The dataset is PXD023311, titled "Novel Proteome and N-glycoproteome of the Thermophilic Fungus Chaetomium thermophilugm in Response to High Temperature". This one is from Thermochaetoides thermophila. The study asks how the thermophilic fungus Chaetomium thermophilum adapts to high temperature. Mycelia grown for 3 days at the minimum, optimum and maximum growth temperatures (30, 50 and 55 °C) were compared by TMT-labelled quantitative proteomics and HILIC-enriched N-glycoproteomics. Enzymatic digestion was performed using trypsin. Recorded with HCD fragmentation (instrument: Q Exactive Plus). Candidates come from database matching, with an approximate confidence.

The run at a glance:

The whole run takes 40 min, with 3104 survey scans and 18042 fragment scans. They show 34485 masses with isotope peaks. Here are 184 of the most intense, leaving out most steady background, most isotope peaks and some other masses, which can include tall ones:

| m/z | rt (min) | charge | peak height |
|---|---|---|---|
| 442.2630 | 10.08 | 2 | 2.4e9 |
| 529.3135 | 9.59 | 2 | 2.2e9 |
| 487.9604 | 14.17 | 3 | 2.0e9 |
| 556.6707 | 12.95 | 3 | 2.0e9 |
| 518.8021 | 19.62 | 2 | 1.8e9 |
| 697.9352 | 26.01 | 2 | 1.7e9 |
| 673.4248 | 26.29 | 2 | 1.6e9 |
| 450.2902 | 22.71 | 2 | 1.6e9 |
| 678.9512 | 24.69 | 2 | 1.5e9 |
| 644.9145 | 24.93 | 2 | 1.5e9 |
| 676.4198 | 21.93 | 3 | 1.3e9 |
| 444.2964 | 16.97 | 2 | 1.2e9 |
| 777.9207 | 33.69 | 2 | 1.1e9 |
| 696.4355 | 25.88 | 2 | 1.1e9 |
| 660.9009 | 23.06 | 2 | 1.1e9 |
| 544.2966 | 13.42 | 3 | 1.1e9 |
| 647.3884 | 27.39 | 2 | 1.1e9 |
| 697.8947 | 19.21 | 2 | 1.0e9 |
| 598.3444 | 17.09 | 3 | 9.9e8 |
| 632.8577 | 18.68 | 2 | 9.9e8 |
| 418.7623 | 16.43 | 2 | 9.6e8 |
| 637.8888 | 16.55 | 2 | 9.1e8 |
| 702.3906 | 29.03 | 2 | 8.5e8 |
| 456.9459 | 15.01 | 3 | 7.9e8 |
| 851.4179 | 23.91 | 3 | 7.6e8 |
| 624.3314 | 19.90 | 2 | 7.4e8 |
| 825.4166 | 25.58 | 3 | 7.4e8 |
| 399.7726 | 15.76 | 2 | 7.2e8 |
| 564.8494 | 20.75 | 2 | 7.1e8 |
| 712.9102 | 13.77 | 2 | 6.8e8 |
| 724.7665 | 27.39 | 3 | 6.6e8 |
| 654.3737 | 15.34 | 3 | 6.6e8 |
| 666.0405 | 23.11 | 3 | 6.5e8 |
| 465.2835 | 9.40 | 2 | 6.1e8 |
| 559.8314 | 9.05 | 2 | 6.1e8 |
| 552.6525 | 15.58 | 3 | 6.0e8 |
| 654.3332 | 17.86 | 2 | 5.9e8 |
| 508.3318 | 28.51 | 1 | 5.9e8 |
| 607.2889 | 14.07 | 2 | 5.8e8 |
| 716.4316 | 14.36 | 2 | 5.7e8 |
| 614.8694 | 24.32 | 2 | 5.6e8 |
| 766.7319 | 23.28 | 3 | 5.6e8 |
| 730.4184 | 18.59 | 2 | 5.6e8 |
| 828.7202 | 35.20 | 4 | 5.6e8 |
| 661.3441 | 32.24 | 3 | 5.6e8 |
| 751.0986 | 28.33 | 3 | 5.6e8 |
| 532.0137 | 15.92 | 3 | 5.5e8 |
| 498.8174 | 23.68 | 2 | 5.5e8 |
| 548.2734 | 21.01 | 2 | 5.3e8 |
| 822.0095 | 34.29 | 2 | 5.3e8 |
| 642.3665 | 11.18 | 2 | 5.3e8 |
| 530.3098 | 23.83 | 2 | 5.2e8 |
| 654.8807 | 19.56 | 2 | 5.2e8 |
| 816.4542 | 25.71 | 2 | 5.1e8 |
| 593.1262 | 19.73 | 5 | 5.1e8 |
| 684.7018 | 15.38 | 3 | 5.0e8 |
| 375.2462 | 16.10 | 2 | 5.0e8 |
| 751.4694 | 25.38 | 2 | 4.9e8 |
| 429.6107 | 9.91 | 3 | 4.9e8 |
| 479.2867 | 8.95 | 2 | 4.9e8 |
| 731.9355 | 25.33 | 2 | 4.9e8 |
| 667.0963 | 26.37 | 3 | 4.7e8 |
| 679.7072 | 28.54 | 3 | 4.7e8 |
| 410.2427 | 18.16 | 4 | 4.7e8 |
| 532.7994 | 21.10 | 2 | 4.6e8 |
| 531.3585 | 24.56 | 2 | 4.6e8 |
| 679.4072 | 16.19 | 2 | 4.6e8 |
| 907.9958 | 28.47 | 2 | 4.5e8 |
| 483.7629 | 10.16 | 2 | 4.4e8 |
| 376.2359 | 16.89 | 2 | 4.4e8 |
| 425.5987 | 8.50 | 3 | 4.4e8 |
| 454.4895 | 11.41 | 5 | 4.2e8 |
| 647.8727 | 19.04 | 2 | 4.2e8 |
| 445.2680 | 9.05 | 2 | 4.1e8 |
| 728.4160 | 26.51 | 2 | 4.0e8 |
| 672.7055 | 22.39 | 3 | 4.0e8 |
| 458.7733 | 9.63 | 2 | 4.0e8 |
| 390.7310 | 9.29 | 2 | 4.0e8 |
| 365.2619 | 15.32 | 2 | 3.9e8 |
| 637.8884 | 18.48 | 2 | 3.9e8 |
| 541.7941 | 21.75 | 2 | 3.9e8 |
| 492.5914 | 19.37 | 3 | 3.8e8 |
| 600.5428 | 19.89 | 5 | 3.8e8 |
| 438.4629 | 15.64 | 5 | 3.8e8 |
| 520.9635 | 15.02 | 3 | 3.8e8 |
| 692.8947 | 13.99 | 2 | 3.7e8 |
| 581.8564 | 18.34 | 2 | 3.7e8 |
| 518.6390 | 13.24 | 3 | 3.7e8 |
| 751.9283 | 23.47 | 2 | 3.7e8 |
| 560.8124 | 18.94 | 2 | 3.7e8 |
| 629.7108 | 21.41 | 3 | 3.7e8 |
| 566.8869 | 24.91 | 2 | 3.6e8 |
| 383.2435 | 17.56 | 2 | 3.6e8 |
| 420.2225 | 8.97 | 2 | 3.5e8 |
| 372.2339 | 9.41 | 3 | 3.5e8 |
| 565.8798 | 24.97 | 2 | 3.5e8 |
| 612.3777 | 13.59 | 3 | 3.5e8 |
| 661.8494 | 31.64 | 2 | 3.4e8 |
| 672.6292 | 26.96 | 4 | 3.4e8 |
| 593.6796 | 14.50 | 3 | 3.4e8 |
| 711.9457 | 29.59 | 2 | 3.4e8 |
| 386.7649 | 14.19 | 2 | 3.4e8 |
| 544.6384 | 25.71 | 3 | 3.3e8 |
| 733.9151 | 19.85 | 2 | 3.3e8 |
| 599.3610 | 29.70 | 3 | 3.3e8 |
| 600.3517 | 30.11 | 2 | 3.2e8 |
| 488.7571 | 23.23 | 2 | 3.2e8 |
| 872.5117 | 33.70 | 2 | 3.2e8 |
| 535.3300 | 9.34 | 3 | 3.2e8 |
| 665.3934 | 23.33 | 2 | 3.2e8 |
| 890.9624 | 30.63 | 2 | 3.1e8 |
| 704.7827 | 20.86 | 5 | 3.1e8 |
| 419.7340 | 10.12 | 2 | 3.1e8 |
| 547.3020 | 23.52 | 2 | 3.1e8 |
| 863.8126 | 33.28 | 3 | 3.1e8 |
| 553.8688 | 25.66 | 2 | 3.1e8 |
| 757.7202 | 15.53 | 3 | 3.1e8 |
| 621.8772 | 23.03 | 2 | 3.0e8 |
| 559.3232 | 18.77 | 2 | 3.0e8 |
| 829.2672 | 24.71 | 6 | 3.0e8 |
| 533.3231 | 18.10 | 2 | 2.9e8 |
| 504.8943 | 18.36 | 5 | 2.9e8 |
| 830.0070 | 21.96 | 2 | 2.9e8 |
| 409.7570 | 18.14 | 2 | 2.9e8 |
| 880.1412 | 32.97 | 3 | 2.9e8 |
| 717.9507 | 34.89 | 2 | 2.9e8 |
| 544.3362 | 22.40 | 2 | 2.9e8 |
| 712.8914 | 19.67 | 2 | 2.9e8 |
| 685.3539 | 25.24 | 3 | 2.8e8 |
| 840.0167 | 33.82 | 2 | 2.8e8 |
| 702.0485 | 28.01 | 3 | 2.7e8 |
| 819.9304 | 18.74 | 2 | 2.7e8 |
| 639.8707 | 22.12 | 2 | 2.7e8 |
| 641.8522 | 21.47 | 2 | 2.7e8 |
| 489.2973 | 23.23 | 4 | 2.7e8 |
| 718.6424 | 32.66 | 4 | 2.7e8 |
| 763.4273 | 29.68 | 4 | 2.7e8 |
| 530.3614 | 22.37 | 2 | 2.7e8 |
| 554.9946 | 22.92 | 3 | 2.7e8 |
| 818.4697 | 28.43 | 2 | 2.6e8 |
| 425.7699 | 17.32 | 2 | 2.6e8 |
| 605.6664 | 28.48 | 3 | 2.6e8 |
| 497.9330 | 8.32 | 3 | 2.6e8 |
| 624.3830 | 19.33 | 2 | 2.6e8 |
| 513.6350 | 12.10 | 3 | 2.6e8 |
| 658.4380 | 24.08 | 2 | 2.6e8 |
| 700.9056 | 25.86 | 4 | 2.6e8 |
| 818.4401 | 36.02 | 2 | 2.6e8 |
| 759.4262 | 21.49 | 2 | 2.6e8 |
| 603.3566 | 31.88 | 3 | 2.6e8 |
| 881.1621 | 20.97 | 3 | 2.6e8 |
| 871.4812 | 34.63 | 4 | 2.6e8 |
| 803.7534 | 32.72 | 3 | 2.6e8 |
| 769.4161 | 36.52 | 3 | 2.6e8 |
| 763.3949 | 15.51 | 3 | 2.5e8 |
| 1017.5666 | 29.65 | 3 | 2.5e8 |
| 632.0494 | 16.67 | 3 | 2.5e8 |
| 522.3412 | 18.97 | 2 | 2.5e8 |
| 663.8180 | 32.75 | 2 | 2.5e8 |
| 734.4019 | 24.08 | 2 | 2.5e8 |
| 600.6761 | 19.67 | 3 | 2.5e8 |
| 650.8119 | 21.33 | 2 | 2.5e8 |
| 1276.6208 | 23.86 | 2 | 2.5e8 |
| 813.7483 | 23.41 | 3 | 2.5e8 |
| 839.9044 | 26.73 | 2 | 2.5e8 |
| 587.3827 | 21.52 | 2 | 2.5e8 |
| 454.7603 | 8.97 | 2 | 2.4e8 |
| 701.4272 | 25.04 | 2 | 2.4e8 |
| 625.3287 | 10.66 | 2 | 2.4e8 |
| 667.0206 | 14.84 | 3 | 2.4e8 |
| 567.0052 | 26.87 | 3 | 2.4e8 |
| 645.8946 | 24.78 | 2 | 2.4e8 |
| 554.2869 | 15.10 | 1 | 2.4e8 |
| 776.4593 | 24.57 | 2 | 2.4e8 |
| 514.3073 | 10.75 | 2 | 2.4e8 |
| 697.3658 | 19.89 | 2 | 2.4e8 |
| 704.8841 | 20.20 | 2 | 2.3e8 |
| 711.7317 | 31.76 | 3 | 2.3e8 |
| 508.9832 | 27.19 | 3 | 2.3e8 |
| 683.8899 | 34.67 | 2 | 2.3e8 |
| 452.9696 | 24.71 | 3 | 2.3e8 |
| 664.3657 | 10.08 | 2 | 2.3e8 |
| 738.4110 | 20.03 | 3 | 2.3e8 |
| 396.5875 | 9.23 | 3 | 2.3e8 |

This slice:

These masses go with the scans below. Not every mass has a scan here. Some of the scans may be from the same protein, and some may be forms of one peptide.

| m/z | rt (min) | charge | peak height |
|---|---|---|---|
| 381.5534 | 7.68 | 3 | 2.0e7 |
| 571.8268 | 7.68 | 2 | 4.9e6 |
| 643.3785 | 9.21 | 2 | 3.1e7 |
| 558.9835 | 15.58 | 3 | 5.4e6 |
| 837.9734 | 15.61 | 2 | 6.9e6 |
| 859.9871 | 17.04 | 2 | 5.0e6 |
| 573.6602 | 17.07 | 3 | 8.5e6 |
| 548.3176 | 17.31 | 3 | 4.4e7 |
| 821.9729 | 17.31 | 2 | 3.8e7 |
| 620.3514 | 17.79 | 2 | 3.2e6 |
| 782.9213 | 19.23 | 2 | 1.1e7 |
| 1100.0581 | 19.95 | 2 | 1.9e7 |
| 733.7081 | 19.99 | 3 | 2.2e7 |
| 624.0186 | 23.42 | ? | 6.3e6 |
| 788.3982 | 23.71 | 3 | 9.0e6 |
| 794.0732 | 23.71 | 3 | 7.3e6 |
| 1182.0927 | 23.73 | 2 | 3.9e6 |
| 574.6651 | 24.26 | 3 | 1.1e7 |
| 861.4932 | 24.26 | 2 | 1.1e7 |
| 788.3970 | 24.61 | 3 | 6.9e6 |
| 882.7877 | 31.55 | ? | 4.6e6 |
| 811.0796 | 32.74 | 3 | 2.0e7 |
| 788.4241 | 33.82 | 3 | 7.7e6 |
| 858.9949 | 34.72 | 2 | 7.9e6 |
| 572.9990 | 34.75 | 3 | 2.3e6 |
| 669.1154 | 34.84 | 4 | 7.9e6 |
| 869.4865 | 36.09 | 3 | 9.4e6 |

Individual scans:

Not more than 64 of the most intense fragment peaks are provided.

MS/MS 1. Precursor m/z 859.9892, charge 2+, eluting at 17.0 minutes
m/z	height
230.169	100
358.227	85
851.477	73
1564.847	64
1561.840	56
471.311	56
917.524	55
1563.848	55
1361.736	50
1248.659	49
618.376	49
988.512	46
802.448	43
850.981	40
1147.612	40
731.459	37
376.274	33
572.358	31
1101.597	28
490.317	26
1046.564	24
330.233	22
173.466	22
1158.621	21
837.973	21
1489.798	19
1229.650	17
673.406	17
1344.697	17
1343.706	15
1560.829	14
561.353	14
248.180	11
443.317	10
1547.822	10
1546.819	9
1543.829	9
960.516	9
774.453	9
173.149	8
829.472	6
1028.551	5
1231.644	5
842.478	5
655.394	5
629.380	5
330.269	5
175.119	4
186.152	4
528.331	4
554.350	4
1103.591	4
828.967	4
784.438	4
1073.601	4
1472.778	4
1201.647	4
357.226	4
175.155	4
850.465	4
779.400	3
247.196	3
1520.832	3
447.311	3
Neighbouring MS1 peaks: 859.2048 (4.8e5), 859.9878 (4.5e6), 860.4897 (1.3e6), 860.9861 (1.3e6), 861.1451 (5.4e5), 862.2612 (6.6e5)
Peak annotations: y1 = 376.274, y2 = 490.317, y3 = 561.353, y4 = 618.376, y5 = 731.459, y7 = 917.524, y8 = 1046.564, y9 = 1147.612, y10 = 1248.659, y11 = 1361.736, b1 = 358.227, b2 = 471.311, b3 = 572.358, b4 = 673.406, b5 = 802.448, b7 = 988.512, b8 = 1101.597, b9 = 1158.621, b10 = 1229.650, b11 = 1343.706, y8-H2O = 1028.551, y10-NH3 = 1231.644, b3-H2O = 554.350, b4-H2O = 655.394, b5-H2O = 784.438, a1 = 330.233, a2 = 443.317, a5 = 774.453, a7 = 960.516, a8 = 1073.601, parent-H2O++ = 850.981, parent-NH3++ = 851.477, cleaved tag = 230.169
Possible identities: {"(tmt)-QLTTEGELGANK(tmt)": "almost certain"}
Protein: Cation-transporting ATPase-like protein (CTHT_0032200, G0S4Z4, Chaetomium thermophilum)

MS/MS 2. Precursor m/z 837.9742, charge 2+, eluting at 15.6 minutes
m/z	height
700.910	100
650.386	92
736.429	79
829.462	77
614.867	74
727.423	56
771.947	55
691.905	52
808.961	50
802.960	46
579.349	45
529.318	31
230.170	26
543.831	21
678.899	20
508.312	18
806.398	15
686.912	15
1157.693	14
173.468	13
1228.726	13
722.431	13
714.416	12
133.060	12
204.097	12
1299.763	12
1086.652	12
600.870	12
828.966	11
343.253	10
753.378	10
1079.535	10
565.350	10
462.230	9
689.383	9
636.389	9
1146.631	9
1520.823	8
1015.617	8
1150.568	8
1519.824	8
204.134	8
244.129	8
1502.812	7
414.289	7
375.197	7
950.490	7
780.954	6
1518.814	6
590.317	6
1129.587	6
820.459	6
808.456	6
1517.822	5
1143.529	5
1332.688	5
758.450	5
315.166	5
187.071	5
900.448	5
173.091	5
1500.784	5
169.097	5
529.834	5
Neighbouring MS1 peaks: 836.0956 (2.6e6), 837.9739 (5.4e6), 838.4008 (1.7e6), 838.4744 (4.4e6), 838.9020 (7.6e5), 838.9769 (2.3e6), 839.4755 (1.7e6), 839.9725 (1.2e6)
Peak annotations: y1 = 133.060, y2 = 204.097, y10 = 1146.631, y12 = 1332.688, b1 = 343.253, b2 = 414.289, b3 = 529.318, b5 = 1015.617, b6 = 1086.652, b6++ = 543.831, b7 = 1157.693, b7++ = 579.349, b8 = 1228.726, b8++ = 614.867, b9 = 1299.763, b9++ = 650.386, b10++ = 700.910, b11++ = 736.429, b12++ = 771.947, y2-NH3 = 187.071, b10-H2O++ = 691.905, b11-H2O++ = 727.423, parent-H2O++ = 828.966, parent-NH3++ = 829.462, internal-AT = 173.091, internal-AAT = 244.129, internal-AAAT = 315.166, cleaved tag = 230.170
Possible identities: {"(tmt)-LADK(tmt)EAAAATAAN": "almost certain"}
Protein: HTH La-type RNA-binding domain-containing protein (CTHT_0009940, G0S0G5, Chaetomium thermophilum)

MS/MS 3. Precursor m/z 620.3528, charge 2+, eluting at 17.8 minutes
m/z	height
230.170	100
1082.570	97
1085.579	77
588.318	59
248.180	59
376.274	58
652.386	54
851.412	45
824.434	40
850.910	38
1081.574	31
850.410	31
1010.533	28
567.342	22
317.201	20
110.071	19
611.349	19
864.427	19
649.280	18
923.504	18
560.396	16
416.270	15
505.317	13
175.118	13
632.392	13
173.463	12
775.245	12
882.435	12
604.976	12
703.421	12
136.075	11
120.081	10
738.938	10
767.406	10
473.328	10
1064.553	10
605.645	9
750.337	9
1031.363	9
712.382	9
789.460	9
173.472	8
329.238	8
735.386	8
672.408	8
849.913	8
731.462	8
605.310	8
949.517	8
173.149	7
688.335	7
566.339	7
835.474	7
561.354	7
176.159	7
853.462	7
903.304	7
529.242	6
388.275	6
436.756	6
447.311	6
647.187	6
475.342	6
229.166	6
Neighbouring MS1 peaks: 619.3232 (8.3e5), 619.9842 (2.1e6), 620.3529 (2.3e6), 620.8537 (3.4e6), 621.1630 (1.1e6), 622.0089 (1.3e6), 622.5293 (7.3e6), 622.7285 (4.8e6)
Peak annotations: y1 = 376.274, y2 = 505.317, y3 = 652.386, y4 = 767.406, y5 = 824.434, y6 = 923.504, b1 = 317.201, b2 = 416.270, b4 = 588.318, b5 = 735.386, b6 = 864.427, a2 = 388.275, parent-H2O++ = 611.349, immonium F = 120.081, cleaved tag = 230.170
Possible identities: {"(tmt)-SVGDFEK(tmt)": "almost certain"}
Protein: Protein YOP1 (CTHT_0044680, G0S961, Chaetomium thermophilum)

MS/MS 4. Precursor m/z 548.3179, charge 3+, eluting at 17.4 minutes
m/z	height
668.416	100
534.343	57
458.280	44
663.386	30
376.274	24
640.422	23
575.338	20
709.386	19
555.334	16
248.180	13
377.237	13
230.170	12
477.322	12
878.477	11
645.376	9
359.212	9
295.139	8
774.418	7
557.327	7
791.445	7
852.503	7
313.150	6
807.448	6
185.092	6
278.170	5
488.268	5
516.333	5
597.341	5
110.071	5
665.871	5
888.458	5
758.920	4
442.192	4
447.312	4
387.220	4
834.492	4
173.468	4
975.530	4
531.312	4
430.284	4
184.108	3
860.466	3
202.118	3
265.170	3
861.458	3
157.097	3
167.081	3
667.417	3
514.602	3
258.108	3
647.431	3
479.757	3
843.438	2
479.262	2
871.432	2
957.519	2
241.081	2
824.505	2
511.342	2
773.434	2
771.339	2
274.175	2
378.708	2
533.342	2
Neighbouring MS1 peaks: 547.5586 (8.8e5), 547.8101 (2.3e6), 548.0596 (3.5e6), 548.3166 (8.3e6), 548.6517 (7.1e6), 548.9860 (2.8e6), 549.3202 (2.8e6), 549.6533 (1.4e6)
Peak annotations: y1 = 376.274, y2 = 477.322, y3 = 534.343, y4 = 663.386, y5 = 791.445, y6 = 878.477, y7 = 975.530, y7++ = 488.268, b1 = 359.212, b2 = 458.280, b3 = 555.334, b4 = 668.416, b6 = 852.503, y3-H2O = 516.333, y4-H2O = 645.376, y5-H2O = 773.434, y5-NH3 = 774.418, y5-H2O++ = 387.220, y6-H2O = 860.466, y7-H2O = 957.519, y7-H2O++ = 479.262, y7-NH3++ = 479.757, b6-H2O = 834.492, a2 = 430.284, a4 = 640.422, a6 = 824.505, internal-PS-CO = 157.097, internal-PS-H2O = 167.081, internal-PS = 185.092, internal-QE = 258.108, internal-PSQ-H2O = 295.139, internal-PSQ = 313.150, internal-PSQE = 442.192, cleaved tag = 230.170
Possible identities: {"(tmt)-EVPLPSQEGTK(tmt)": "almost certain"}
Protein: NADH-ubiquinone oxidoreductase-like protein (CTHT_0046020, G0S9I6, Chaetomium thermophilum)

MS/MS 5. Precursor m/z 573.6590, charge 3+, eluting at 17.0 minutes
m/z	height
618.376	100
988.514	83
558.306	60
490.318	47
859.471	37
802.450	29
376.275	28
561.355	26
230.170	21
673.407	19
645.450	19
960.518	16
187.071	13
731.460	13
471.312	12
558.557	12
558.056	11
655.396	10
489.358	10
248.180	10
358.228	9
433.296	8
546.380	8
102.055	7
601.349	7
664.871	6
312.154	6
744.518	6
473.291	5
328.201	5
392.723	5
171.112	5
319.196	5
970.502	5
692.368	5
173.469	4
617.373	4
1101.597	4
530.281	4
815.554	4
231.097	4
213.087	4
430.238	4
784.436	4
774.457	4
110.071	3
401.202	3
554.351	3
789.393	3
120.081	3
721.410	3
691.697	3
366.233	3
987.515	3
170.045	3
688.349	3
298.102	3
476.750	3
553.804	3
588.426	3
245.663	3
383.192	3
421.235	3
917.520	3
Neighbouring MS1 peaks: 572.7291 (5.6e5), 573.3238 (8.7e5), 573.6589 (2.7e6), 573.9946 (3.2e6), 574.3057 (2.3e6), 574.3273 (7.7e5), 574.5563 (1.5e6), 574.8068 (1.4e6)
The same neutral mass as scan 1, at another charge and at about the same time. The peaks in common include that scan's b7, b8, y1, y2, y3, y4, y5 and y7.
Peak annotations: y1 = 376.275, y2 = 490.318, y2++ = 245.663, y3 = 561.355, y4 = 618.376, y5 = 731.460, y5++ = 366.233, y7 = 917.520, b1 = 358.228, b2 = 471.312, b4 = 673.407, b5 = 802.450, b6 = 859.471, b7 = 988.514, b8 = 1101.597, y2-NH3 = 473.291, y4-NH3 = 601.349, b3-H2O = 554.351, b4-H2O = 655.396, b5-H2O = 784.436, b7-H2O = 970.502, a5 = 774.457, a7 = 960.518, internal-LG = 171.112, internal-EG = 187.071, internal-TE-H2O = 213.087, internal-TE = 231.097, immonium E = 102.055, cleaved tag = 230.170
Possible identities: {"(tmt)-QLTTEGELGANK(tmt)": "almost certain"}
Protein: Cation-transporting ATPase-like protein (CTHT_0032200, G0S4Z4, Chaetomium thermophilum)

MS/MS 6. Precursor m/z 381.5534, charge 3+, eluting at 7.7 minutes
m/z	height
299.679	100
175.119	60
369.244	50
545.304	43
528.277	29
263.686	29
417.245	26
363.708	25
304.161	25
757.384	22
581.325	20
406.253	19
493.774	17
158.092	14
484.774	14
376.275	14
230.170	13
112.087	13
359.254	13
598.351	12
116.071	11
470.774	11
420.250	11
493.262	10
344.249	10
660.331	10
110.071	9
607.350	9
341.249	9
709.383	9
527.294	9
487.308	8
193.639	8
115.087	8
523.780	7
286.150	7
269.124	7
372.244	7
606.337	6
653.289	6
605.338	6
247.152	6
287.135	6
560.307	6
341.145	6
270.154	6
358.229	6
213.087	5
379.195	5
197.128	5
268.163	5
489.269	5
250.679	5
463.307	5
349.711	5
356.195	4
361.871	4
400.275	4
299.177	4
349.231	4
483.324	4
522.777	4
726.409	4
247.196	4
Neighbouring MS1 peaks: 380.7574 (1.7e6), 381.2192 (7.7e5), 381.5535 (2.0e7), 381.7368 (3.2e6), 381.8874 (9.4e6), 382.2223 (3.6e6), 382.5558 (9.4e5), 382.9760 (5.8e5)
Peak annotations: y1 = 175.119, y2 = 304.161, y3 = 417.245, y4 = 545.304, y5 = 660.331, y6 = 757.384, y6++ = 379.195, b1++ = 193.639, b2 = 483.324, b3 = 598.351, b3++ = 299.679, b4 = 726.409, b4++ = 363.708, b5++ = 420.250, b6++ = 484.774, y1-NH3 = 158.092, y2-H2O = 286.150, y2-NH3 = 287.135, y4-H2O = 527.294, y4-NH3 = 528.277, b3-NH3 = 581.325, b4-NH3 = 709.383, internal-PD = 213.087, internal-PDQ = 341.145, immonium R-NH3 = 112.087, cleaved tag = 230.170
Possible identities: {"(tmt)-RPDQLER": "almost certain"}
Protein: Cation-transporting ATPase-like protein (CTHT_0032200, G0S4Z4, Chaetomium thermophilum)

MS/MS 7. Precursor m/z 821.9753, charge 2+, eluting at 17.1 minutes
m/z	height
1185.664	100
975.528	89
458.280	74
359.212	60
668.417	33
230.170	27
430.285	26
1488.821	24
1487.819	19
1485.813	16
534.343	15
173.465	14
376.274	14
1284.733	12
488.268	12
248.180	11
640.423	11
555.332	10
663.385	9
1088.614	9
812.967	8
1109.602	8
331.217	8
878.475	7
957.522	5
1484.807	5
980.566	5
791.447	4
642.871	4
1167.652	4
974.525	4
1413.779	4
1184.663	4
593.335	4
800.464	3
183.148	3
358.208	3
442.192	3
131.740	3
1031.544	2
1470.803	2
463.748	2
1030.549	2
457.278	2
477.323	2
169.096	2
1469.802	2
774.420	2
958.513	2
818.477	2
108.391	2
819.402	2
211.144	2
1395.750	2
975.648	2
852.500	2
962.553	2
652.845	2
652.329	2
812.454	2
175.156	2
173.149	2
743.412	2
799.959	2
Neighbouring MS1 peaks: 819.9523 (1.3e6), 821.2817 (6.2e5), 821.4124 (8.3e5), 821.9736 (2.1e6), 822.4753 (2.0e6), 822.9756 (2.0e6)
Same neutral mass as scan 4, at another charge and at about the same time. The peaks in common include scan 4's y1, y2, y3, y4, y5, y6, y7 and y7++.
Peak annotations: y1 = 376.274, y2 = 477.323, y3 = 534.343, y4 = 663.385, y5 = 791.447, y6 = 878.475, y7 = 975.528, y7++ = 488.268, y8 = 1088.614, y9 = 1185.664, y9++ = 593.335, y10 = 1284.733, y10++ = 642.871, b1 = 359.212, b2 = 458.280, b3 = 555.332, b4 = 668.417, b6 = 852.500, b7 = 980.566, b8 = 1109.602, y5-NH3 = 774.420, y7-H2O = 957.522, y9-H2O = 1167.652, b7-H2O = 962.553, a1 = 331.217, a2 = 430.285, a4 = 640.423, parent-H2O++ = 812.967, internal-PL-CO = 183.148, internal-PL = 211.144, internal-PSQE = 442.192, internal-PLPSQE = 652.329, cleaved tag = 230.170
Possible identities: {"(tmt)-EVPLPSQEGTK(tmt)": "almost certain"}
Protein: NADH-ubiquinone oxidoreductase-like protein (CTHT_0046020, G0S9I6, Chaetomium thermophilum)

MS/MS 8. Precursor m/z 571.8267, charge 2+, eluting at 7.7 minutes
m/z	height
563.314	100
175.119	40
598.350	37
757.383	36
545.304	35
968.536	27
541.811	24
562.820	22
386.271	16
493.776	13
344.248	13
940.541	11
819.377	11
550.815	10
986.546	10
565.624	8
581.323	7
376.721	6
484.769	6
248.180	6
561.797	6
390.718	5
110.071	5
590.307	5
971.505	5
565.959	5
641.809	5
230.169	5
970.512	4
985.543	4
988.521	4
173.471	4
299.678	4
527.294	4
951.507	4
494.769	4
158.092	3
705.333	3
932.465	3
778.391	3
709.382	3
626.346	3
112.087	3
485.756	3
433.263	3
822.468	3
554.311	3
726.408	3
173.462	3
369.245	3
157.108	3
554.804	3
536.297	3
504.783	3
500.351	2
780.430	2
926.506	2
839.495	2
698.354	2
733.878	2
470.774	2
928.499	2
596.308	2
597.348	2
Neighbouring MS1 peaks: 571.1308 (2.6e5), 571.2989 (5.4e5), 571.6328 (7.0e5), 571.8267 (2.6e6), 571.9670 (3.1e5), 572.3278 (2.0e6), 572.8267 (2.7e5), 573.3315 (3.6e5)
Same neutral mass as scan 6, in a different charge state and at about the same time. The peaks in common include that scan's b3, b4, b6++, y1, y4 and y6.
Peak annotations: y1 = 175.119, y4 = 545.304, y6 = 757.383, b1 = 386.271, b3 = 598.350, b4 = 726.408, b5 = 839.495, b6 = 968.536, b6++ = 484.769, y1-H2O = 157.108, y1-NH3 = 158.092, y4-H2O = 527.294, b3-NH3 = 581.323, b4-NH3 = 709.382, b5-NH3 = 822.468, b6-NH3 = 951.507, a6 = 940.541, parent-H2O++ = 562.820, parent-NH3++ = 563.314, immonium R-NH3 = 112.087, cleaved tag = 230.169
Possible identities: {"(tmt)-RPDQLER": "highly likely"}
Protein: Cation-transporting ATPase-like protein (CTHT_0032200, G0S4Z4, Chaetomium thermophilum)

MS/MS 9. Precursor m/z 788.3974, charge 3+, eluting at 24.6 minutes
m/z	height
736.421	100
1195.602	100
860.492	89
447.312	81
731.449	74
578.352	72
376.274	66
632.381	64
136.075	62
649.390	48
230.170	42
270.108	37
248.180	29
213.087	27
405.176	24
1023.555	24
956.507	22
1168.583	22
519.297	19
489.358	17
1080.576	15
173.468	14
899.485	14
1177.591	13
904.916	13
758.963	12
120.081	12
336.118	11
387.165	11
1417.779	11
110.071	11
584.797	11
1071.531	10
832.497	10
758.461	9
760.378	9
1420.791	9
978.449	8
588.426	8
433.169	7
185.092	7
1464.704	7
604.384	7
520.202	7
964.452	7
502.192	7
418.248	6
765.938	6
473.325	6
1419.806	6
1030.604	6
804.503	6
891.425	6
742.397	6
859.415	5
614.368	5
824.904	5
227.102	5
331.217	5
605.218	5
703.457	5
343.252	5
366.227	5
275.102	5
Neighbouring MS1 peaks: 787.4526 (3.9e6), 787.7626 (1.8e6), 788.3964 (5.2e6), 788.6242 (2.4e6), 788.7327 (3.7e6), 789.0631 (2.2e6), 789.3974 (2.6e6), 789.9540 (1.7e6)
Peak annotations: y1 = 376.274, y2 = 447.312, y3 = 578.352, y4 = 649.390, y5 = 736.421, y6 = 899.485, y7 = 956.507, y8 = 1071.531, y9 = 1168.583, y9++ = 584.797, b1 = 331.217, b2 = 418.248, b3 = 519.297, b4 = 632.381, b5 = 731.449, b6 = 860.492, b7 = 1023.555, b8 = 1080.576, b9 = 1195.602, b12 = 1464.704, b4-H2O = 614.368, b9-H2O = 1177.591, a4 = 604.384, a5 = 703.457, a6 = 832.497, internal-DP-CO = 185.092, internal-DP = 213.087, internal-GDP = 270.108, internal-YGD = 336.118, internal-YGDP = 433.169, internal-PN(deam)GYS = 520.202, immonium Y = 136.075, cleaved tag = 230.170
Possible identities: {"(tmt)-TSTLVEYGDPN(deam)GYSAMAK(tmt)": "almost certain"}
Protein: Saccharopine dehydrogenase [NADP(+), L-glutamate-forming] (CTHT_0065790, G0SGC1, Chaetomium thermophilum)

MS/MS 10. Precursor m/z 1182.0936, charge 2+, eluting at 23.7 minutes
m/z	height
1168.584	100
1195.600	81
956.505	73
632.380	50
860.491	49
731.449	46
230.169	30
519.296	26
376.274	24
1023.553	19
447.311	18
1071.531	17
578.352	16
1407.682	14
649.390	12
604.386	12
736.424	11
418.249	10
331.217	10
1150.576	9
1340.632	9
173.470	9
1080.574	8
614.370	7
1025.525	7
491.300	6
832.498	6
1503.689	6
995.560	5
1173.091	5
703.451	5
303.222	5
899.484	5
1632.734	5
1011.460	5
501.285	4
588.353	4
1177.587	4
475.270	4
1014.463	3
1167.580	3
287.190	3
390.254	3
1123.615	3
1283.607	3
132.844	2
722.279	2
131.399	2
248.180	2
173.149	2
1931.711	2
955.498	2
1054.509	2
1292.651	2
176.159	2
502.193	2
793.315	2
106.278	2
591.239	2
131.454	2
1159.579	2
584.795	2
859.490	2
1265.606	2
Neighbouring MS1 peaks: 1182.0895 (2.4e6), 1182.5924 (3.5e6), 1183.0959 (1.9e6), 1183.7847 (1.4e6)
The same neutral mass as scan 9, at another charge. Shared peaks include that scan's y3, y4, y5, y6, y7, y8, y9 and y9++.
Peak annotations: y1 = 376.274, y2 = 447.311, y3 = 578.352, y4 = 649.390, y5 = 736.424, y6 = 899.484, y7 = 956.505, y8 = 1071.531, y9 = 1168.584, y9++ = 584.795, y10 = 1283.607, y11 = 1340.632, y12 = 1503.689, y13 = 1632.734, b1 = 331.217, b2 = 418.249, b3 = 519.296, b4 = 632.380, b5 = 731.449, b6 = 860.491, b7 = 1023.553, b8 = 1080.574, b9 = 1195.600, b10 = 1292.651, b11 = 1407.682, y8-NH3 = 1054.509, y9-H2O = 1150.576, y10-H2O = 1265.606, b3-H2O = 501.285, b4-H2O = 614.370, b9-H2O = 1177.587, a1 = 303.222, a2 = 390.254, a3 = 491.300, a4 = 604.386, a5 = 703.451, a6 = 832.498, a7 = 995.560, parent-H2O++ = 1173.091, internal-PN(deam)GYSA = 591.239, cleaved tag = 230.169
Possible identities: {"(tmt)-TSTLVEYGDPN(deam)GYSAMAK(tmt)": "almost certain"}
Protein: Saccharopine dehydrogenase [NADP(+), L-glutamate-forming] (CTHT_0065790, G0SGC1, Chaetomium thermophilum)

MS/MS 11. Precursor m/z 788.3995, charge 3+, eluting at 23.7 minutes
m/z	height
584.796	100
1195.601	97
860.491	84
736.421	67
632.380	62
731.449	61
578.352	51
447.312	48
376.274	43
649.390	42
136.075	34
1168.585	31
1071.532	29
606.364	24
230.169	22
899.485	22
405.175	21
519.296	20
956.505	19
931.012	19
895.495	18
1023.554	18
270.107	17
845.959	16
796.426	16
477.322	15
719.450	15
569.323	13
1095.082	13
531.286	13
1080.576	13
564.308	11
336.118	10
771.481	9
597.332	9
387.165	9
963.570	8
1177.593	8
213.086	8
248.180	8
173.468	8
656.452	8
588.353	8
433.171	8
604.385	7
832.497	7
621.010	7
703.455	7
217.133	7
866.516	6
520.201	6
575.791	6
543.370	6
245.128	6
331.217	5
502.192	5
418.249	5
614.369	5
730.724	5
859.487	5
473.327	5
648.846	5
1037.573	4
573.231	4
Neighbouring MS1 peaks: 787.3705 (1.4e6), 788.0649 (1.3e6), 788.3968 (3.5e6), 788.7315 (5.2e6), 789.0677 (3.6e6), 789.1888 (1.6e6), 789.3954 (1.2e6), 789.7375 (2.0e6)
The same neutral mass as scan 10, at another charge and at about the same time. The peaks in common include scan 10's y3, y4, y5, y6, y7, y8, y9 and y9++.
Peak annotations: y1 = 376.274, y2 = 447.312, y3 = 578.352, y4 = 649.390, y5 = 736.421, y6 = 899.485, y7 = 956.505, y8 = 1071.532, y9 = 1168.585, y9++ = 584.796, b1 = 331.217, b2 = 418.249, b3 = 519.296, b4 = 632.380, b5 = 731.449, b6 = 860.491, b7 = 1023.554, b8 = 1080.576, b9 = 1195.601, y9-H2O++ = 575.791, b4-H2O = 614.369, b9-H2O = 1177.593, a4 = 604.385, a5 = 703.455, a6 = 832.497, internal-DP = 213.086, internal-GDP = 270.107, internal-YGD = 336.118, internal-YGDP = 433.171, internal-PN(deam)GYS = 520.201, immonium Y = 136.075, cleaved tag = 230.169
Possible identities: {"(tmt)-TSTLVEYGDPN(deam)GYSAMAK(tmt)": "almost certain"}
Protein: Saccharopine dehydrogenase [NADP(+), L-glutamate-forming] (CTHT_0065790, G0SGC1, Chaetomium thermophilum)

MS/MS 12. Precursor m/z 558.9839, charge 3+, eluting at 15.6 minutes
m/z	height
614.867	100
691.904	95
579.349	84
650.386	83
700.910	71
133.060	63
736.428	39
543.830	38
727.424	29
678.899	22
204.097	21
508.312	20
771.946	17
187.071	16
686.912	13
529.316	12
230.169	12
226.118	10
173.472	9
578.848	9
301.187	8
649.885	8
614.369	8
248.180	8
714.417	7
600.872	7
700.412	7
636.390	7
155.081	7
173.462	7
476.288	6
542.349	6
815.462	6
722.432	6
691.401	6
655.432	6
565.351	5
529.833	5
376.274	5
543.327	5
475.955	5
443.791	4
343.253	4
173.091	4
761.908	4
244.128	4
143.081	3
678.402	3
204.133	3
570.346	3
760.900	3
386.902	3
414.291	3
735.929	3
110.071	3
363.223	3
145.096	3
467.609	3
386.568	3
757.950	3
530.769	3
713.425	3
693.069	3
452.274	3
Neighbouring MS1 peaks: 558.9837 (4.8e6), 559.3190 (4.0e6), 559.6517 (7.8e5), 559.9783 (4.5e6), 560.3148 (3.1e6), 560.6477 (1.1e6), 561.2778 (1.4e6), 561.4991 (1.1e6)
Same neutral mass as scan 2, at another charge and at about the same time. The peaks in common include scan 2's b7++, b8++, b9++, b10++, b11++, b12++, y1 and y2.
Peak annotations: y1 = 133.060, y2 = 204.097, b1 = 343.253, b2 = 414.291, b3 = 529.316, b4++ = 443.791, b5++ = 508.312, b6++ = 543.830, b7++ = 579.349, b8++ = 614.867, b9++ = 650.386, b10++ = 700.910, b11++ = 736.428, b12++ = 771.946, y2-NH3 = 187.071, b7-H2O++ = 570.346, b10-H2O++ = 691.904, b11-H2O++ = 727.424, internal-AA = 143.081, internal-AT-CO = 145.096, internal-AT-H2O = 155.081, internal-AT = 173.091, internal-AAT-H2O = 226.118, internal-AAT = 244.128, cleaved tag = 230.169
Possible identities: {"(tmt)-LADK(tmt)EAAAATAAN": "almost certain"}
Protein: HTH La-type RNA-binding domain-containing protein (CTHT_0009940, G0S0G5, Chaetomium thermophilum)

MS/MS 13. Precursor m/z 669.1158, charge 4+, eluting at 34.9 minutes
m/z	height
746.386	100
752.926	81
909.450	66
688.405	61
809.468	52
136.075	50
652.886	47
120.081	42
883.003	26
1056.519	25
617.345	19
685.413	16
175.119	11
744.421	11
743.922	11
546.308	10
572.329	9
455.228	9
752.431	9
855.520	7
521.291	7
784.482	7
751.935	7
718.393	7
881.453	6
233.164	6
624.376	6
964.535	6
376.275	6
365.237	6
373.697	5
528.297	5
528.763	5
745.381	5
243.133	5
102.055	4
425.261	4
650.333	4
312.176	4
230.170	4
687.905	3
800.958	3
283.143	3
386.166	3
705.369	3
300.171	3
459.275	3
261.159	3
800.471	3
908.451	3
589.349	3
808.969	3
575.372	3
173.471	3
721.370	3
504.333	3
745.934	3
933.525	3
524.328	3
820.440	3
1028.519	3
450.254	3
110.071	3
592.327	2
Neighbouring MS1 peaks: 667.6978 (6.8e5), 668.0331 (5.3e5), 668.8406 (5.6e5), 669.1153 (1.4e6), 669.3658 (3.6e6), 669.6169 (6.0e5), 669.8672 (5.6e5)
Peak annotations: none
Possible identities: unassigned

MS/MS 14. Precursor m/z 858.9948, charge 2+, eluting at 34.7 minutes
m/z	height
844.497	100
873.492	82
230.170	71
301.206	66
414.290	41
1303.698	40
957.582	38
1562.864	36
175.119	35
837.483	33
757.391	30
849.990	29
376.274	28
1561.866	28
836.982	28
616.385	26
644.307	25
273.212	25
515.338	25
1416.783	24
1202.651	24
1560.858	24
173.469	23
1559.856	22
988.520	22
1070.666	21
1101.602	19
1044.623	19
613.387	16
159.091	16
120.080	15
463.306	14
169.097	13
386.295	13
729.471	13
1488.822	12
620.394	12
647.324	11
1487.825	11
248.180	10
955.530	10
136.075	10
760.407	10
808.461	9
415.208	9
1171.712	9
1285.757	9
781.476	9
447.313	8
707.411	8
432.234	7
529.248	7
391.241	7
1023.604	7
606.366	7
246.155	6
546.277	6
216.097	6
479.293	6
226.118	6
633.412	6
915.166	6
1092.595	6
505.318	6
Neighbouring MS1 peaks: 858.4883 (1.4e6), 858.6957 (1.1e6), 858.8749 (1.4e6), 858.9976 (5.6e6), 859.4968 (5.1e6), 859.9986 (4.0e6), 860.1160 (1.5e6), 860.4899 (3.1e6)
Peak annotations: y1 = 175.119, y2 = 246.155, y3 = 432.234, y4 = 546.277, y5 = 647.324, y6 = 760.407, y7 = 873.492, y8 = 988.520, y9 = 1101.602, y10 = 1202.651, y11 = 1303.698, y12 = 1416.783, b1 = 301.206, b2 = 414.290, b3 = 515.338, b4 = 616.385, b5 = 729.471, b6 = 844.497, b7 = 957.582, b8 = 1070.666, b9 = 1171.712, b10 = 1285.757, y3-NH3 = 415.208, y4-NH3 = 529.248, a1 = 273.212, a2 = 386.295, parent-H2O++ = 849.990, internal-TN = 216.097, immonium W = 159.091, cleaved tag = 230.170
Possible identities: {"(tmt)-ALTTLDIITNWAR": "almost certain"}
Protein: NADH-ubiquinone oxidoreductase-like protein (CTHT_0046020, G0S9I6, Chaetomium thermophilum)

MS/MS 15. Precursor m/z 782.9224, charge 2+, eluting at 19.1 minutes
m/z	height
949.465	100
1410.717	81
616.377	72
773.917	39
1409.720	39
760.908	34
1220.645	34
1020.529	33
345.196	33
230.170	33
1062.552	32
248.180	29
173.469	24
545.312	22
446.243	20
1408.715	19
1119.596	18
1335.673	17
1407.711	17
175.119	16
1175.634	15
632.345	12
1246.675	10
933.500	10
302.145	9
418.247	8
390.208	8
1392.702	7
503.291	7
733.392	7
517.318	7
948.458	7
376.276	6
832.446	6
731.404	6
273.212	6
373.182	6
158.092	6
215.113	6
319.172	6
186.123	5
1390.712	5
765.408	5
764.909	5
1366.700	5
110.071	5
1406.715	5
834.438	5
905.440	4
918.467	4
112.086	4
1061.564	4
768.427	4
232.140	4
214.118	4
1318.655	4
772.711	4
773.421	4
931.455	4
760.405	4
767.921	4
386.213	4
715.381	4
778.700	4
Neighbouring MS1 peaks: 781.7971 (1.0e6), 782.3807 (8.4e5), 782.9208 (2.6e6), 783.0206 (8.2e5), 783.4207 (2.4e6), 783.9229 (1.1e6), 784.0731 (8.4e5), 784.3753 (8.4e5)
Peak annotations: y1 = 175.119, y2 = 232.140, y3 = 319.172, y4 = 390.208, y5 = 503.291, y6 = 616.377, y7 = 731.404, y8 = 832.446, y9 = 933.500, y10 = 1020.529, y11 = 1119.596, y12 = 1220.645, b1 = 345.196, b2 = 446.243, b3 = 545.312, b4 = 632.345, b5 = 733.392, b6 = 834.438, b7 = 949.465, b8 = 1062.552, b9 = 1175.634, b10 = 1246.675, b12 = 1390.712, y1-NH3 = 158.092, y2-NH3 = 215.113, y3-NH3 = 302.145, y4-NH3 = 373.182, b5-H2O = 715.381, b7-H2O = 931.455, a2 = 418.247, a3 = 517.318, parent-H2O++ = 773.917, immonium R-NH3 = 112.086, cleaved tag = 230.170
Possible identities: {"(tmt)-DTVSTTDILASGR": "almost certain"}
Protein: Transmembrane protein (CTHT_0012080, G0S123, Chaetomium thermophilum)

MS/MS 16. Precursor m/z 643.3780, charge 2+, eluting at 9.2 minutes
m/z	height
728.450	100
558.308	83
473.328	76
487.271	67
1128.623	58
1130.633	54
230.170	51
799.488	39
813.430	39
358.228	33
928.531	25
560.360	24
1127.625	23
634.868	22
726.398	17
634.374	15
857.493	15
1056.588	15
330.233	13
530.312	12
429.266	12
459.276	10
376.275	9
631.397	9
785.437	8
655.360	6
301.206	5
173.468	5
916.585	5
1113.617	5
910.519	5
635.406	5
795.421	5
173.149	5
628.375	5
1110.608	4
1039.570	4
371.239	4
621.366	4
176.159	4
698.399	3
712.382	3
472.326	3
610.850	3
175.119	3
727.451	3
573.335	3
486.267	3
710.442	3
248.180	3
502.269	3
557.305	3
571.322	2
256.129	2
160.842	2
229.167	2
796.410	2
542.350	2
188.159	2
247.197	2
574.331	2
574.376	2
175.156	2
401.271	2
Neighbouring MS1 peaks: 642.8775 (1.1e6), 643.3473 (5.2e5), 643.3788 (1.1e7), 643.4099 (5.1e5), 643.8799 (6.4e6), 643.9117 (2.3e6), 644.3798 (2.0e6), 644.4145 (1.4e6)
Peak annotations: y1 = 376.275, y2 = 473.328, y3 = 560.360, y4 = 631.397, y5 = 728.450, y6 = 799.488, y7 = 928.531, b1 = 358.228, b2 = 487.271, b3 = 558.308, b4 = 655.360, b5 = 726.398, b6 = 813.430, y3-H2O = 542.350, y5-H2O = 710.442, y7-H2O = 910.519, b6-H2O = 795.421, b6-NH3 = 796.410, a1 = 330.233, a2 = 459.276, a3 = 530.312, a5 = 698.399, a6 = 785.437, parent-H2O++ = 634.374, parent-NH3++ = 634.868, internal-PAS = 256.129, cleaved tag = 230.170
Possible identities: {"(tmt)-QEAPASPK(tmt)": "highly likely"}

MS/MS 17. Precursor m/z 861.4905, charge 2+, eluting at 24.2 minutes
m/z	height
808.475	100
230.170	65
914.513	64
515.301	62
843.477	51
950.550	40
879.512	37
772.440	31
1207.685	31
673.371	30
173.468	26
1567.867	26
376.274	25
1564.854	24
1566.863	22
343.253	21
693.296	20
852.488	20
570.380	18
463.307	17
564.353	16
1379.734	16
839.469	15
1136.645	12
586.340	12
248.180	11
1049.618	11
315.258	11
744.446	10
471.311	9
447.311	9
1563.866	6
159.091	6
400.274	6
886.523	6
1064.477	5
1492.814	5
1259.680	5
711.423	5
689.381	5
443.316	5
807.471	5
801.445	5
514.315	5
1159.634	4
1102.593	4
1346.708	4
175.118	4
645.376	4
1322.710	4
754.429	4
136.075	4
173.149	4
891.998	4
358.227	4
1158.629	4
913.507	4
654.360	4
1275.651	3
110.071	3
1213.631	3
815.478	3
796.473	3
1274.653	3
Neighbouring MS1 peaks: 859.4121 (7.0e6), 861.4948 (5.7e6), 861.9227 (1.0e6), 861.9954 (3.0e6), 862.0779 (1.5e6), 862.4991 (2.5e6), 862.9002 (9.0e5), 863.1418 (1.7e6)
Peak annotations: y1 = 376.274, y2 = 463.307, y3 = 564.353, y4 = 711.423, y5 = 808.475, y6 = 879.512, y7 = 950.550, y8 = 1049.618, y9 = 1136.645, y10 = 1207.685, y11 = 1322.710, y12 = 1379.734, b1 = 343.253, b2 = 400.274, b3 = 515.301, b4 = 586.340, b5 = 673.371, b6 = 772.440, b7 = 843.477, b8 = 914.513, b10 = 1158.629, b11 = 1259.680, b12 = 1346.708, b6-H2O = 754.429, a1 = 315.258, a5 = 645.376, a6 = 744.446, a7 = 815.478, a8 = 886.523, parent-H2O++ = 852.488, cleaved tag = 230.170, b10 isotope = 1159.634
Possible identities: {"(tmt)-LGDASVAAPFTSK(tmt)": "almost certain"}
Protein: Cation-transporting ATPase-like protein (CTHT_0032200, G0S4Z4, Chaetomium thermophilum)

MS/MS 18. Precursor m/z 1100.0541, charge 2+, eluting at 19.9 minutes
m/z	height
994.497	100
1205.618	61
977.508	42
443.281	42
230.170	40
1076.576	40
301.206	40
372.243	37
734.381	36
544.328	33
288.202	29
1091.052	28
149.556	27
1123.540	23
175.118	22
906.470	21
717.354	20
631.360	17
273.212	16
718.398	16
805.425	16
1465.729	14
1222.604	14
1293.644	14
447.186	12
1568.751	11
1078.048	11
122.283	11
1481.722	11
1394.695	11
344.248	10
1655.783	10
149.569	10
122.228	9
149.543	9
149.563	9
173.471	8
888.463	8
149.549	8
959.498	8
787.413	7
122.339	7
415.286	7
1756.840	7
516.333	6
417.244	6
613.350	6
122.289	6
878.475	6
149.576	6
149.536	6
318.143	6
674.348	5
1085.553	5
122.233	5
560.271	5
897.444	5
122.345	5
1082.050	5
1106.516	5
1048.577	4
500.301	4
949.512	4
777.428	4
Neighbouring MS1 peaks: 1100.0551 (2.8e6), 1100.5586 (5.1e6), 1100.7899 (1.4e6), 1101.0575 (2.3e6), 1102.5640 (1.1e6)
Peak annotations: y1 = 175.118, y2 = 288.202, y3 = 417.244, y6 = 734.381, y7 = 897.444, y8 = 994.497, y9 = 1123.540, y10 = 1222.604, y11 = 1293.644, y12 = 1394.695, y13 = 1481.722, y14 = 1568.751, y15 = 1655.783, y16 = 1756.840, b1 = 301.206, b2 = 372.243, b3 = 443.281, b4 = 544.328, b5 = 631.360, b6 = 718.398, b7 = 805.425, b8 = 906.470, b9 = 977.508, b10 = 1076.576, b11 = 1205.618, b13 = 1465.729, y6-NH3 = 717.354, y9-NH3 = 1106.516, b5-H2O = 613.350, b7-H2O = 787.413, b8-H2O = 888.463, b9-H2O = 959.498, a1 = 273.212, a2 = 344.248, a3 = 415.286, a4 = 516.333, a7 = 777.428, a8 = 878.475, a9 = 949.512, a10 = 1048.577, parent-H2O++ = 1091.052, internal-YPG = 318.143, internal-PGYE = 447.186, internal-PGYEL = 560.271, cleaved tag = 230.170
Possible identities: {"(tmt)-AAATSSSTAVEPYPGYELR": "almost certain"}
Protein: NADH-ubiquinone oxidoreductase-like protein (CTHT_0046020, G0S9I6, Chaetomium thermophilum)

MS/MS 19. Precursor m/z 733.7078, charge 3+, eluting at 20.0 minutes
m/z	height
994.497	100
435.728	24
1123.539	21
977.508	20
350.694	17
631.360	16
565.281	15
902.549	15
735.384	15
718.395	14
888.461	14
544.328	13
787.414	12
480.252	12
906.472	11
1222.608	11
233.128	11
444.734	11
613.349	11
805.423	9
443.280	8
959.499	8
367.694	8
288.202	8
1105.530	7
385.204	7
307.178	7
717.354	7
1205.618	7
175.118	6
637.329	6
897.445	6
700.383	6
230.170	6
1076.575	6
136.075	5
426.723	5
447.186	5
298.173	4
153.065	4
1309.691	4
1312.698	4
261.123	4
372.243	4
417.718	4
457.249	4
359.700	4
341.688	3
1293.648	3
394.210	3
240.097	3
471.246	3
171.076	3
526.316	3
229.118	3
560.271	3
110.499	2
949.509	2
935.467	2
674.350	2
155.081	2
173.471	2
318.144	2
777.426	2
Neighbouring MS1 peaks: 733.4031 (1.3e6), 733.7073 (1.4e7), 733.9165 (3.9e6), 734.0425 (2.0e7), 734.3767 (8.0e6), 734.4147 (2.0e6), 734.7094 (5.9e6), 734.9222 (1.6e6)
The same neutral mass as scan 18, in a different charge state and at about the same time. Shared peaks include scan 18's b11, y1, y2, y7, y8, y9, y10 and y11.
Peak annotations: y1 = 175.118, y2 = 288.202, y5 = 637.329, y6++ = 367.694, y7 = 897.445, y8 = 994.497, y9 = 1123.539, y10 = 1222.608, y11 = 1293.648, b2 = 372.243, b3 = 443.280, b4 = 544.328, b5 = 631.360, b6 = 718.395, b7 = 805.423, b8 = 906.472, b9 = 977.508, b10 = 1076.575, b11 = 1205.618, y6-NH3 = 717.354, y9-H2O = 1105.530, b4-H2O = 526.316, b5-H2O = 613.349, b6-H2O = 700.383, b7-H2O = 787.414, b8-H2O = 888.461, b9-H2O = 959.499, a7 = 777.426, a9 = 949.509, internal-PG = 155.081, internal-VE = 229.118, internal-PY-CO = 233.128, internal-PY = 261.123, internal-YPG = 318.144, internal-PGYE = 447.186, internal-PGYEL = 560.271, immonium Y = 136.075, cleaved tag = 230.170
Possible identities: {"(tmt)-AAATSSSTAVEPYPGYELR": "almost certain"}
Protein: NADH-ubiquinone oxidoreductase-like protein (CTHT_0046020, G0S9I6, Chaetomium thermophilum)

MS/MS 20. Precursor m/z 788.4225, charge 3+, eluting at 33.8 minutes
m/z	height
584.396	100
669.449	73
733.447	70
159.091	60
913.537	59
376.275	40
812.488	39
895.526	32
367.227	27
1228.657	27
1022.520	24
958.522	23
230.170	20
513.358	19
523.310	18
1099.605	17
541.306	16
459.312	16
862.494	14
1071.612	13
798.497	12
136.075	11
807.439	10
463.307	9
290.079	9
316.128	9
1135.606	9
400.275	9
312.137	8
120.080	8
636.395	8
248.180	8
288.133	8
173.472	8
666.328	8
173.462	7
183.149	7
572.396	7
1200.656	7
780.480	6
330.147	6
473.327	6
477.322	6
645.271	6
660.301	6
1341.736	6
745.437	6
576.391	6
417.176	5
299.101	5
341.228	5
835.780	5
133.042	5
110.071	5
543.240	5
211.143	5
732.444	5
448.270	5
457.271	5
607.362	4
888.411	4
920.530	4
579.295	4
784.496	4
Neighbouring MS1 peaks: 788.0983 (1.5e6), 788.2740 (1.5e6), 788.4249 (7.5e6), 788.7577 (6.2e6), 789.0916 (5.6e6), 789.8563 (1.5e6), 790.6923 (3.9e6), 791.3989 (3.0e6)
Peak annotations: y1 = 376.275, y2 = 523.310, y3 = 636.395, y4 = 733.447, y4++ = 367.227, y5 = 862.494, y6 = 1022.520, y7 = 1135.606, b2 = 400.275, b3 = 513.358, b4 = 584.396, b6 = 812.488, b7 = 913.537, b8 = 1099.605, b9 = 1228.657, b10 = 1341.736, y2-CH4SO = 459.312, y3-CH4SO = 572.396, y4-CH4SO = 669.449, y6-CH4SO = 958.522, y7-CH4SO = 1071.612, b7-H2O = 895.526, a6 = 784.496, a9 = 1200.656, internal-PL-CO = 183.149, internal-PL = 211.143, internal-TW = 288.133, internal-C(cam)E = 290.079, internal-PMT-H2O = 312.137, internal-WE = 316.128, internal-PMT = 330.147, internal-TWE = 417.176, internal-PMTWE = 645.271, immonium C(cam) = 133.042, immonium W = 159.091, cleaved tag = 230.170
Possible identities: {"(tmt)-GILAPMTWEIC(cam)EPLM(ox)K(tmt)": "almost certain"}
Protein: Saccharopine dehydrogenase [NADP(+), L-glutamate-forming] (CTHT_0065790, G0SGC1, Chaetomium thermophilum)

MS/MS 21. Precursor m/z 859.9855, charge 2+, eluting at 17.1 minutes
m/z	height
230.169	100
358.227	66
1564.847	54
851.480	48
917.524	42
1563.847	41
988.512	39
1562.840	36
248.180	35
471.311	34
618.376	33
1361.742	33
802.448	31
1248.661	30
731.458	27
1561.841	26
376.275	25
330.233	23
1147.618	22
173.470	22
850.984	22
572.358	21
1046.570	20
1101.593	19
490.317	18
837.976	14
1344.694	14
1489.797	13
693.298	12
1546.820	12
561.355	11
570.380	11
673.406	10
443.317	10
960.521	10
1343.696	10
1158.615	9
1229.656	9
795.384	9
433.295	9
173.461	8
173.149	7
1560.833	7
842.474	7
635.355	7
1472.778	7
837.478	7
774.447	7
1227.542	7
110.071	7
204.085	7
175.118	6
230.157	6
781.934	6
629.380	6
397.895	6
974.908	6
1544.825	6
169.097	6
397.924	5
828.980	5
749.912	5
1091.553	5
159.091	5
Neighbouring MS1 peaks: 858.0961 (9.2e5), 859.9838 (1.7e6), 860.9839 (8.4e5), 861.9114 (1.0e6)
The same neutral mass as scan 5, at another charge and at about the same time. Shared peaks include that scan's b7, b8, y1, y2, y3, y4, y5 and y7.
Peak annotations: y1 = 376.275, y2 = 490.317, y3 = 561.355, y4 = 618.376, y5 = 731.458, y7 = 917.524, y8 = 1046.570, y9 = 1147.618, y10 = 1248.661, y11 = 1361.742, b1 = 358.227, b2 = 471.311, b3 = 572.358, b4 = 673.406, b5 = 802.448, b7 = 988.512, b8 = 1101.593, b9 = 1158.615, b10 = 1229.656, b11 = 1343.696, a1 = 330.233, a2 = 443.317, a7 = 960.521, parent-H2O++ = 850.984, parent-NH3++ = 851.480, cleaved tag = 230.169, b11 isotope = 1344.694
Possible identities: {"(tmt)-QLTTEGELGANK(tmt)": "almost certain"}
Protein: Cation-transporting ATPase-like protein (CTHT_0032200, G0S4Z4, Chaetomium thermophilum)

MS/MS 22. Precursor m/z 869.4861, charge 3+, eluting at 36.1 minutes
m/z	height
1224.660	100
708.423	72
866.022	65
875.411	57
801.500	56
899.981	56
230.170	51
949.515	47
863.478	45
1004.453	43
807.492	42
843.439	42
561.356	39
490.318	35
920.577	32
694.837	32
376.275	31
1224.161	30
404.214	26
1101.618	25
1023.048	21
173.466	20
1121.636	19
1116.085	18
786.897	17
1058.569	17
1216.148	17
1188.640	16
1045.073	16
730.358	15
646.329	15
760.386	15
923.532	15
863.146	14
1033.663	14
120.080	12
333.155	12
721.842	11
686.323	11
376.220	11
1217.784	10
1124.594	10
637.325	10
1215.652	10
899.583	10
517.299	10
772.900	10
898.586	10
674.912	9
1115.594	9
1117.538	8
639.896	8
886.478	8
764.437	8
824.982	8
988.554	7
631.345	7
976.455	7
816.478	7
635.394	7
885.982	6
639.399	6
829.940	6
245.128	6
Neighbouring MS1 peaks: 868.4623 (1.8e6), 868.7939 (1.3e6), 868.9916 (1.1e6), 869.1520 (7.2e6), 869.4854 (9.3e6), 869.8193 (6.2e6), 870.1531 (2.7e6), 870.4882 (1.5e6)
Peak annotations: none
Possible identities: no confident match

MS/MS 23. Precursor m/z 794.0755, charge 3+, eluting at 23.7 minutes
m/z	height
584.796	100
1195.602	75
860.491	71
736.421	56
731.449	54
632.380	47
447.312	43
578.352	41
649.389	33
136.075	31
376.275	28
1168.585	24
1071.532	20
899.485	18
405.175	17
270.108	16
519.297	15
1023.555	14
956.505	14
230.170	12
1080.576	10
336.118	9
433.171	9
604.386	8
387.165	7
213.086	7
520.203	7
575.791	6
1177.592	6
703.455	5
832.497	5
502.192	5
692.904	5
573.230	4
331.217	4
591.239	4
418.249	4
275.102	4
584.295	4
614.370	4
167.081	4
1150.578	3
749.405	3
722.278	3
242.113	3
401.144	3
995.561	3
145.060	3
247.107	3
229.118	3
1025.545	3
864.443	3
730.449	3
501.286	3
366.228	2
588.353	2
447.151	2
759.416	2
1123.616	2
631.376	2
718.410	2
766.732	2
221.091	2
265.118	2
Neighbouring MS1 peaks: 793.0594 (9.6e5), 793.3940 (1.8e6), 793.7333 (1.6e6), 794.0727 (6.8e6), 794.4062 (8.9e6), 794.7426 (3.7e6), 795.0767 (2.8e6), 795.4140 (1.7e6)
Peak annotations: y1 = 376.275, y2 = 447.312, y3 = 578.352, y4 = 649.389, y5 = 736.421, y6 = 899.485, y7 = 956.505, b1 = 331.217, b2 = 418.249, b3 = 519.297, b4 = 632.380, b5 = 731.449, b6 = 860.491, b7 = 1023.555, b8 = 1080.576, b9 = 1195.602, y4-H2O = 631.376, y5-H2O = 718.410, b3-H2O = 501.286, b4-H2O = 614.370, b9-H2O = 1177.592, a4 = 604.386, a5 = 703.455, a6 = 832.497, a7 = 995.561, internal-YG = 221.091, internal-VE = 229.118, internal-YGD = 336.118, immonium Y = 136.075, cleaved tag = 230.170
Possible identities: {"(tmt)-TSTLVEYGDP(ox)NGYSAMAK(tmt) selected as M+2": "highly likely"}
Protein: Saccharopine dehydrogenase [NADP(+), L-glutamate-forming] (CTHT_0065790, G0SGC1, Chaetomium thermophilum)

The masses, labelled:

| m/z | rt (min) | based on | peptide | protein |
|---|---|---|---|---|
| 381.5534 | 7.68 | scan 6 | (tmt)-RPDQLER | Cation-transporting ATPase-like protein (G0S4Z4) |
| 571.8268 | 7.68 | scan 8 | (tmt)-RPDQLER | Cation-transporting ATPase-like protein (G0S4Z4) |
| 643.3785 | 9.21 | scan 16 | (tmt)-QEAPASPK(tmt) | - |
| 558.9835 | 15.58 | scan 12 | (tmt)-LADK(tmt)EAAAATAAN | HTH La-type RNA-binding domain-containing protein (G0S0G5) |
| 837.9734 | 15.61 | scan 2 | (tmt)-LADK(tmt)EAAAATAAN | HTH La-type RNA-binding domain-containing protein (G0S0G5) |
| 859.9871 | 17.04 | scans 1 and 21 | (tmt)-QLTTEGELGANK(tmt) | Cation-transporting ATPase-like protein (G0S4Z4) |
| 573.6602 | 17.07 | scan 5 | (tmt)-QLTTEGELGANK(tmt) | Cation-transporting ATPase-like protein (G0S4Z4) |
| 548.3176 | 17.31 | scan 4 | (tmt)-EVPLPSQEGTK(tmt) | NADH-ubiquinone oxidoreductase-like protein (G0S9I6) |
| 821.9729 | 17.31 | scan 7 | (tmt)-EVPLPSQEGTK(tmt) | NADH-ubiquinone oxidoreductase-like protein (G0S9I6) |
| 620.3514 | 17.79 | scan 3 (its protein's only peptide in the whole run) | (tmt)-SVGDFEK(tmt) | Protein YOP1 (G0S961) (rests on one peptide) |
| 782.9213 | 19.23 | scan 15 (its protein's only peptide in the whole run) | (tmt)-DTVSTTDILASGR | Transmembrane protein (G0S123) (rests on one peptide) |
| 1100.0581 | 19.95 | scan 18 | (tmt)-AAATSSSTAVEPYPGYELR | NADH-ubiquinone oxidoreductase-like protein (G0S9I6) |
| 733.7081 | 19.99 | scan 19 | (tmt)-AAATSSSTAVEPYPGYELR | NADH-ubiquinone oxidoreductase-like protein (G0S9I6) |
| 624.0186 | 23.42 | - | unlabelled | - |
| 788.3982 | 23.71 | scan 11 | (tmt)-TSTLVEYGDPN(deam)GYSAMAK(tmt) | Saccharopine dehydrogenase [NADP(+), L-glutamate-forming] (G0SGC1) |
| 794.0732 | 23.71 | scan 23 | (tmt)-TSTLVEYGDP(ox)NGYSAMAK(tmt) selected as M+2 | Saccharopine dehydrogenase [NADP(+), L-glutamate-forming] (G0SGC1) |
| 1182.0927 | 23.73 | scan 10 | (tmt)-TSTLVEYGDPN(deam)GYSAMAK(tmt) | Saccharopine dehydrogenase [NADP(+), L-glutamate-forming] (G0SGC1) |
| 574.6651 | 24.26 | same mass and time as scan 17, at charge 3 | (tmt)-LGDASVAAPFTSK(tmt) | Cation-transporting ATPase-like protein (G0S4Z4) |
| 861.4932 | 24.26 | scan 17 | (tmt)-LGDASVAAPFTSK(tmt) | Cation-transporting ATPase-like protein (G0S4Z4) |
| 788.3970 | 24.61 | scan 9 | (tmt)-TSTLVEYGDPN(deam)GYSAMAK(tmt) | Saccharopine dehydrogenase [NADP(+), L-glutamate-forming] (G0SGC1) |
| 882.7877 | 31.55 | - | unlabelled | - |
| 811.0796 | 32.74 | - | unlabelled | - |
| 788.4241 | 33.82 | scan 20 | (tmt)-GILAPMTWEIC(cam)EPLM(ox)K(tmt) | Saccharopine dehydrogenase [NADP(+), L-glutamate-forming] (G0SGC1) |
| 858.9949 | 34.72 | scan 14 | (tmt)-ALTTLDIITNWAR | NADH-ubiquinone oxidoreductase-like protein (G0S9I6) |
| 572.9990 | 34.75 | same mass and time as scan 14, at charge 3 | (tmt)-ALTTLDIITNWAR | NADH-ubiquinone oxidoreductase-like protein (G0S9I6) |
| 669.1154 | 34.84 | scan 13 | unlabelled | - |
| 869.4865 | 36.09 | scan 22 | unlabelled | - |

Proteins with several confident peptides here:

- Scans 1, 5, 6, 8, 17 and 21: 3 peptides of Cation-transporting ATPase-like protein (CTHT_0032200, G0S4Z4, Chaetomium thermophilum). These scans cover residues 682-693, 1012-1024 and 1266-1272 of its 1328 residues.
- Scans 4, 7, 14, 18 and 19: 3 peptides of NADH-ubiquinone oxidoreductase-like protein (CTHT_0046020, G0S9I6, Chaetomium thermophilum). These scans cover residues 40-58, 64-74 and 80-92 of its 230 residues.
- Scans 9, 10, 11, 20 and 23: 2 peptides of Saccharopine dehydrogenase [NADP(+), L-glutamate-forming] (CTHT_0065790, G0SGC1, Chaetomium thermophilum). These scans cover residues 380-397 and 419-434 of its 450 residues.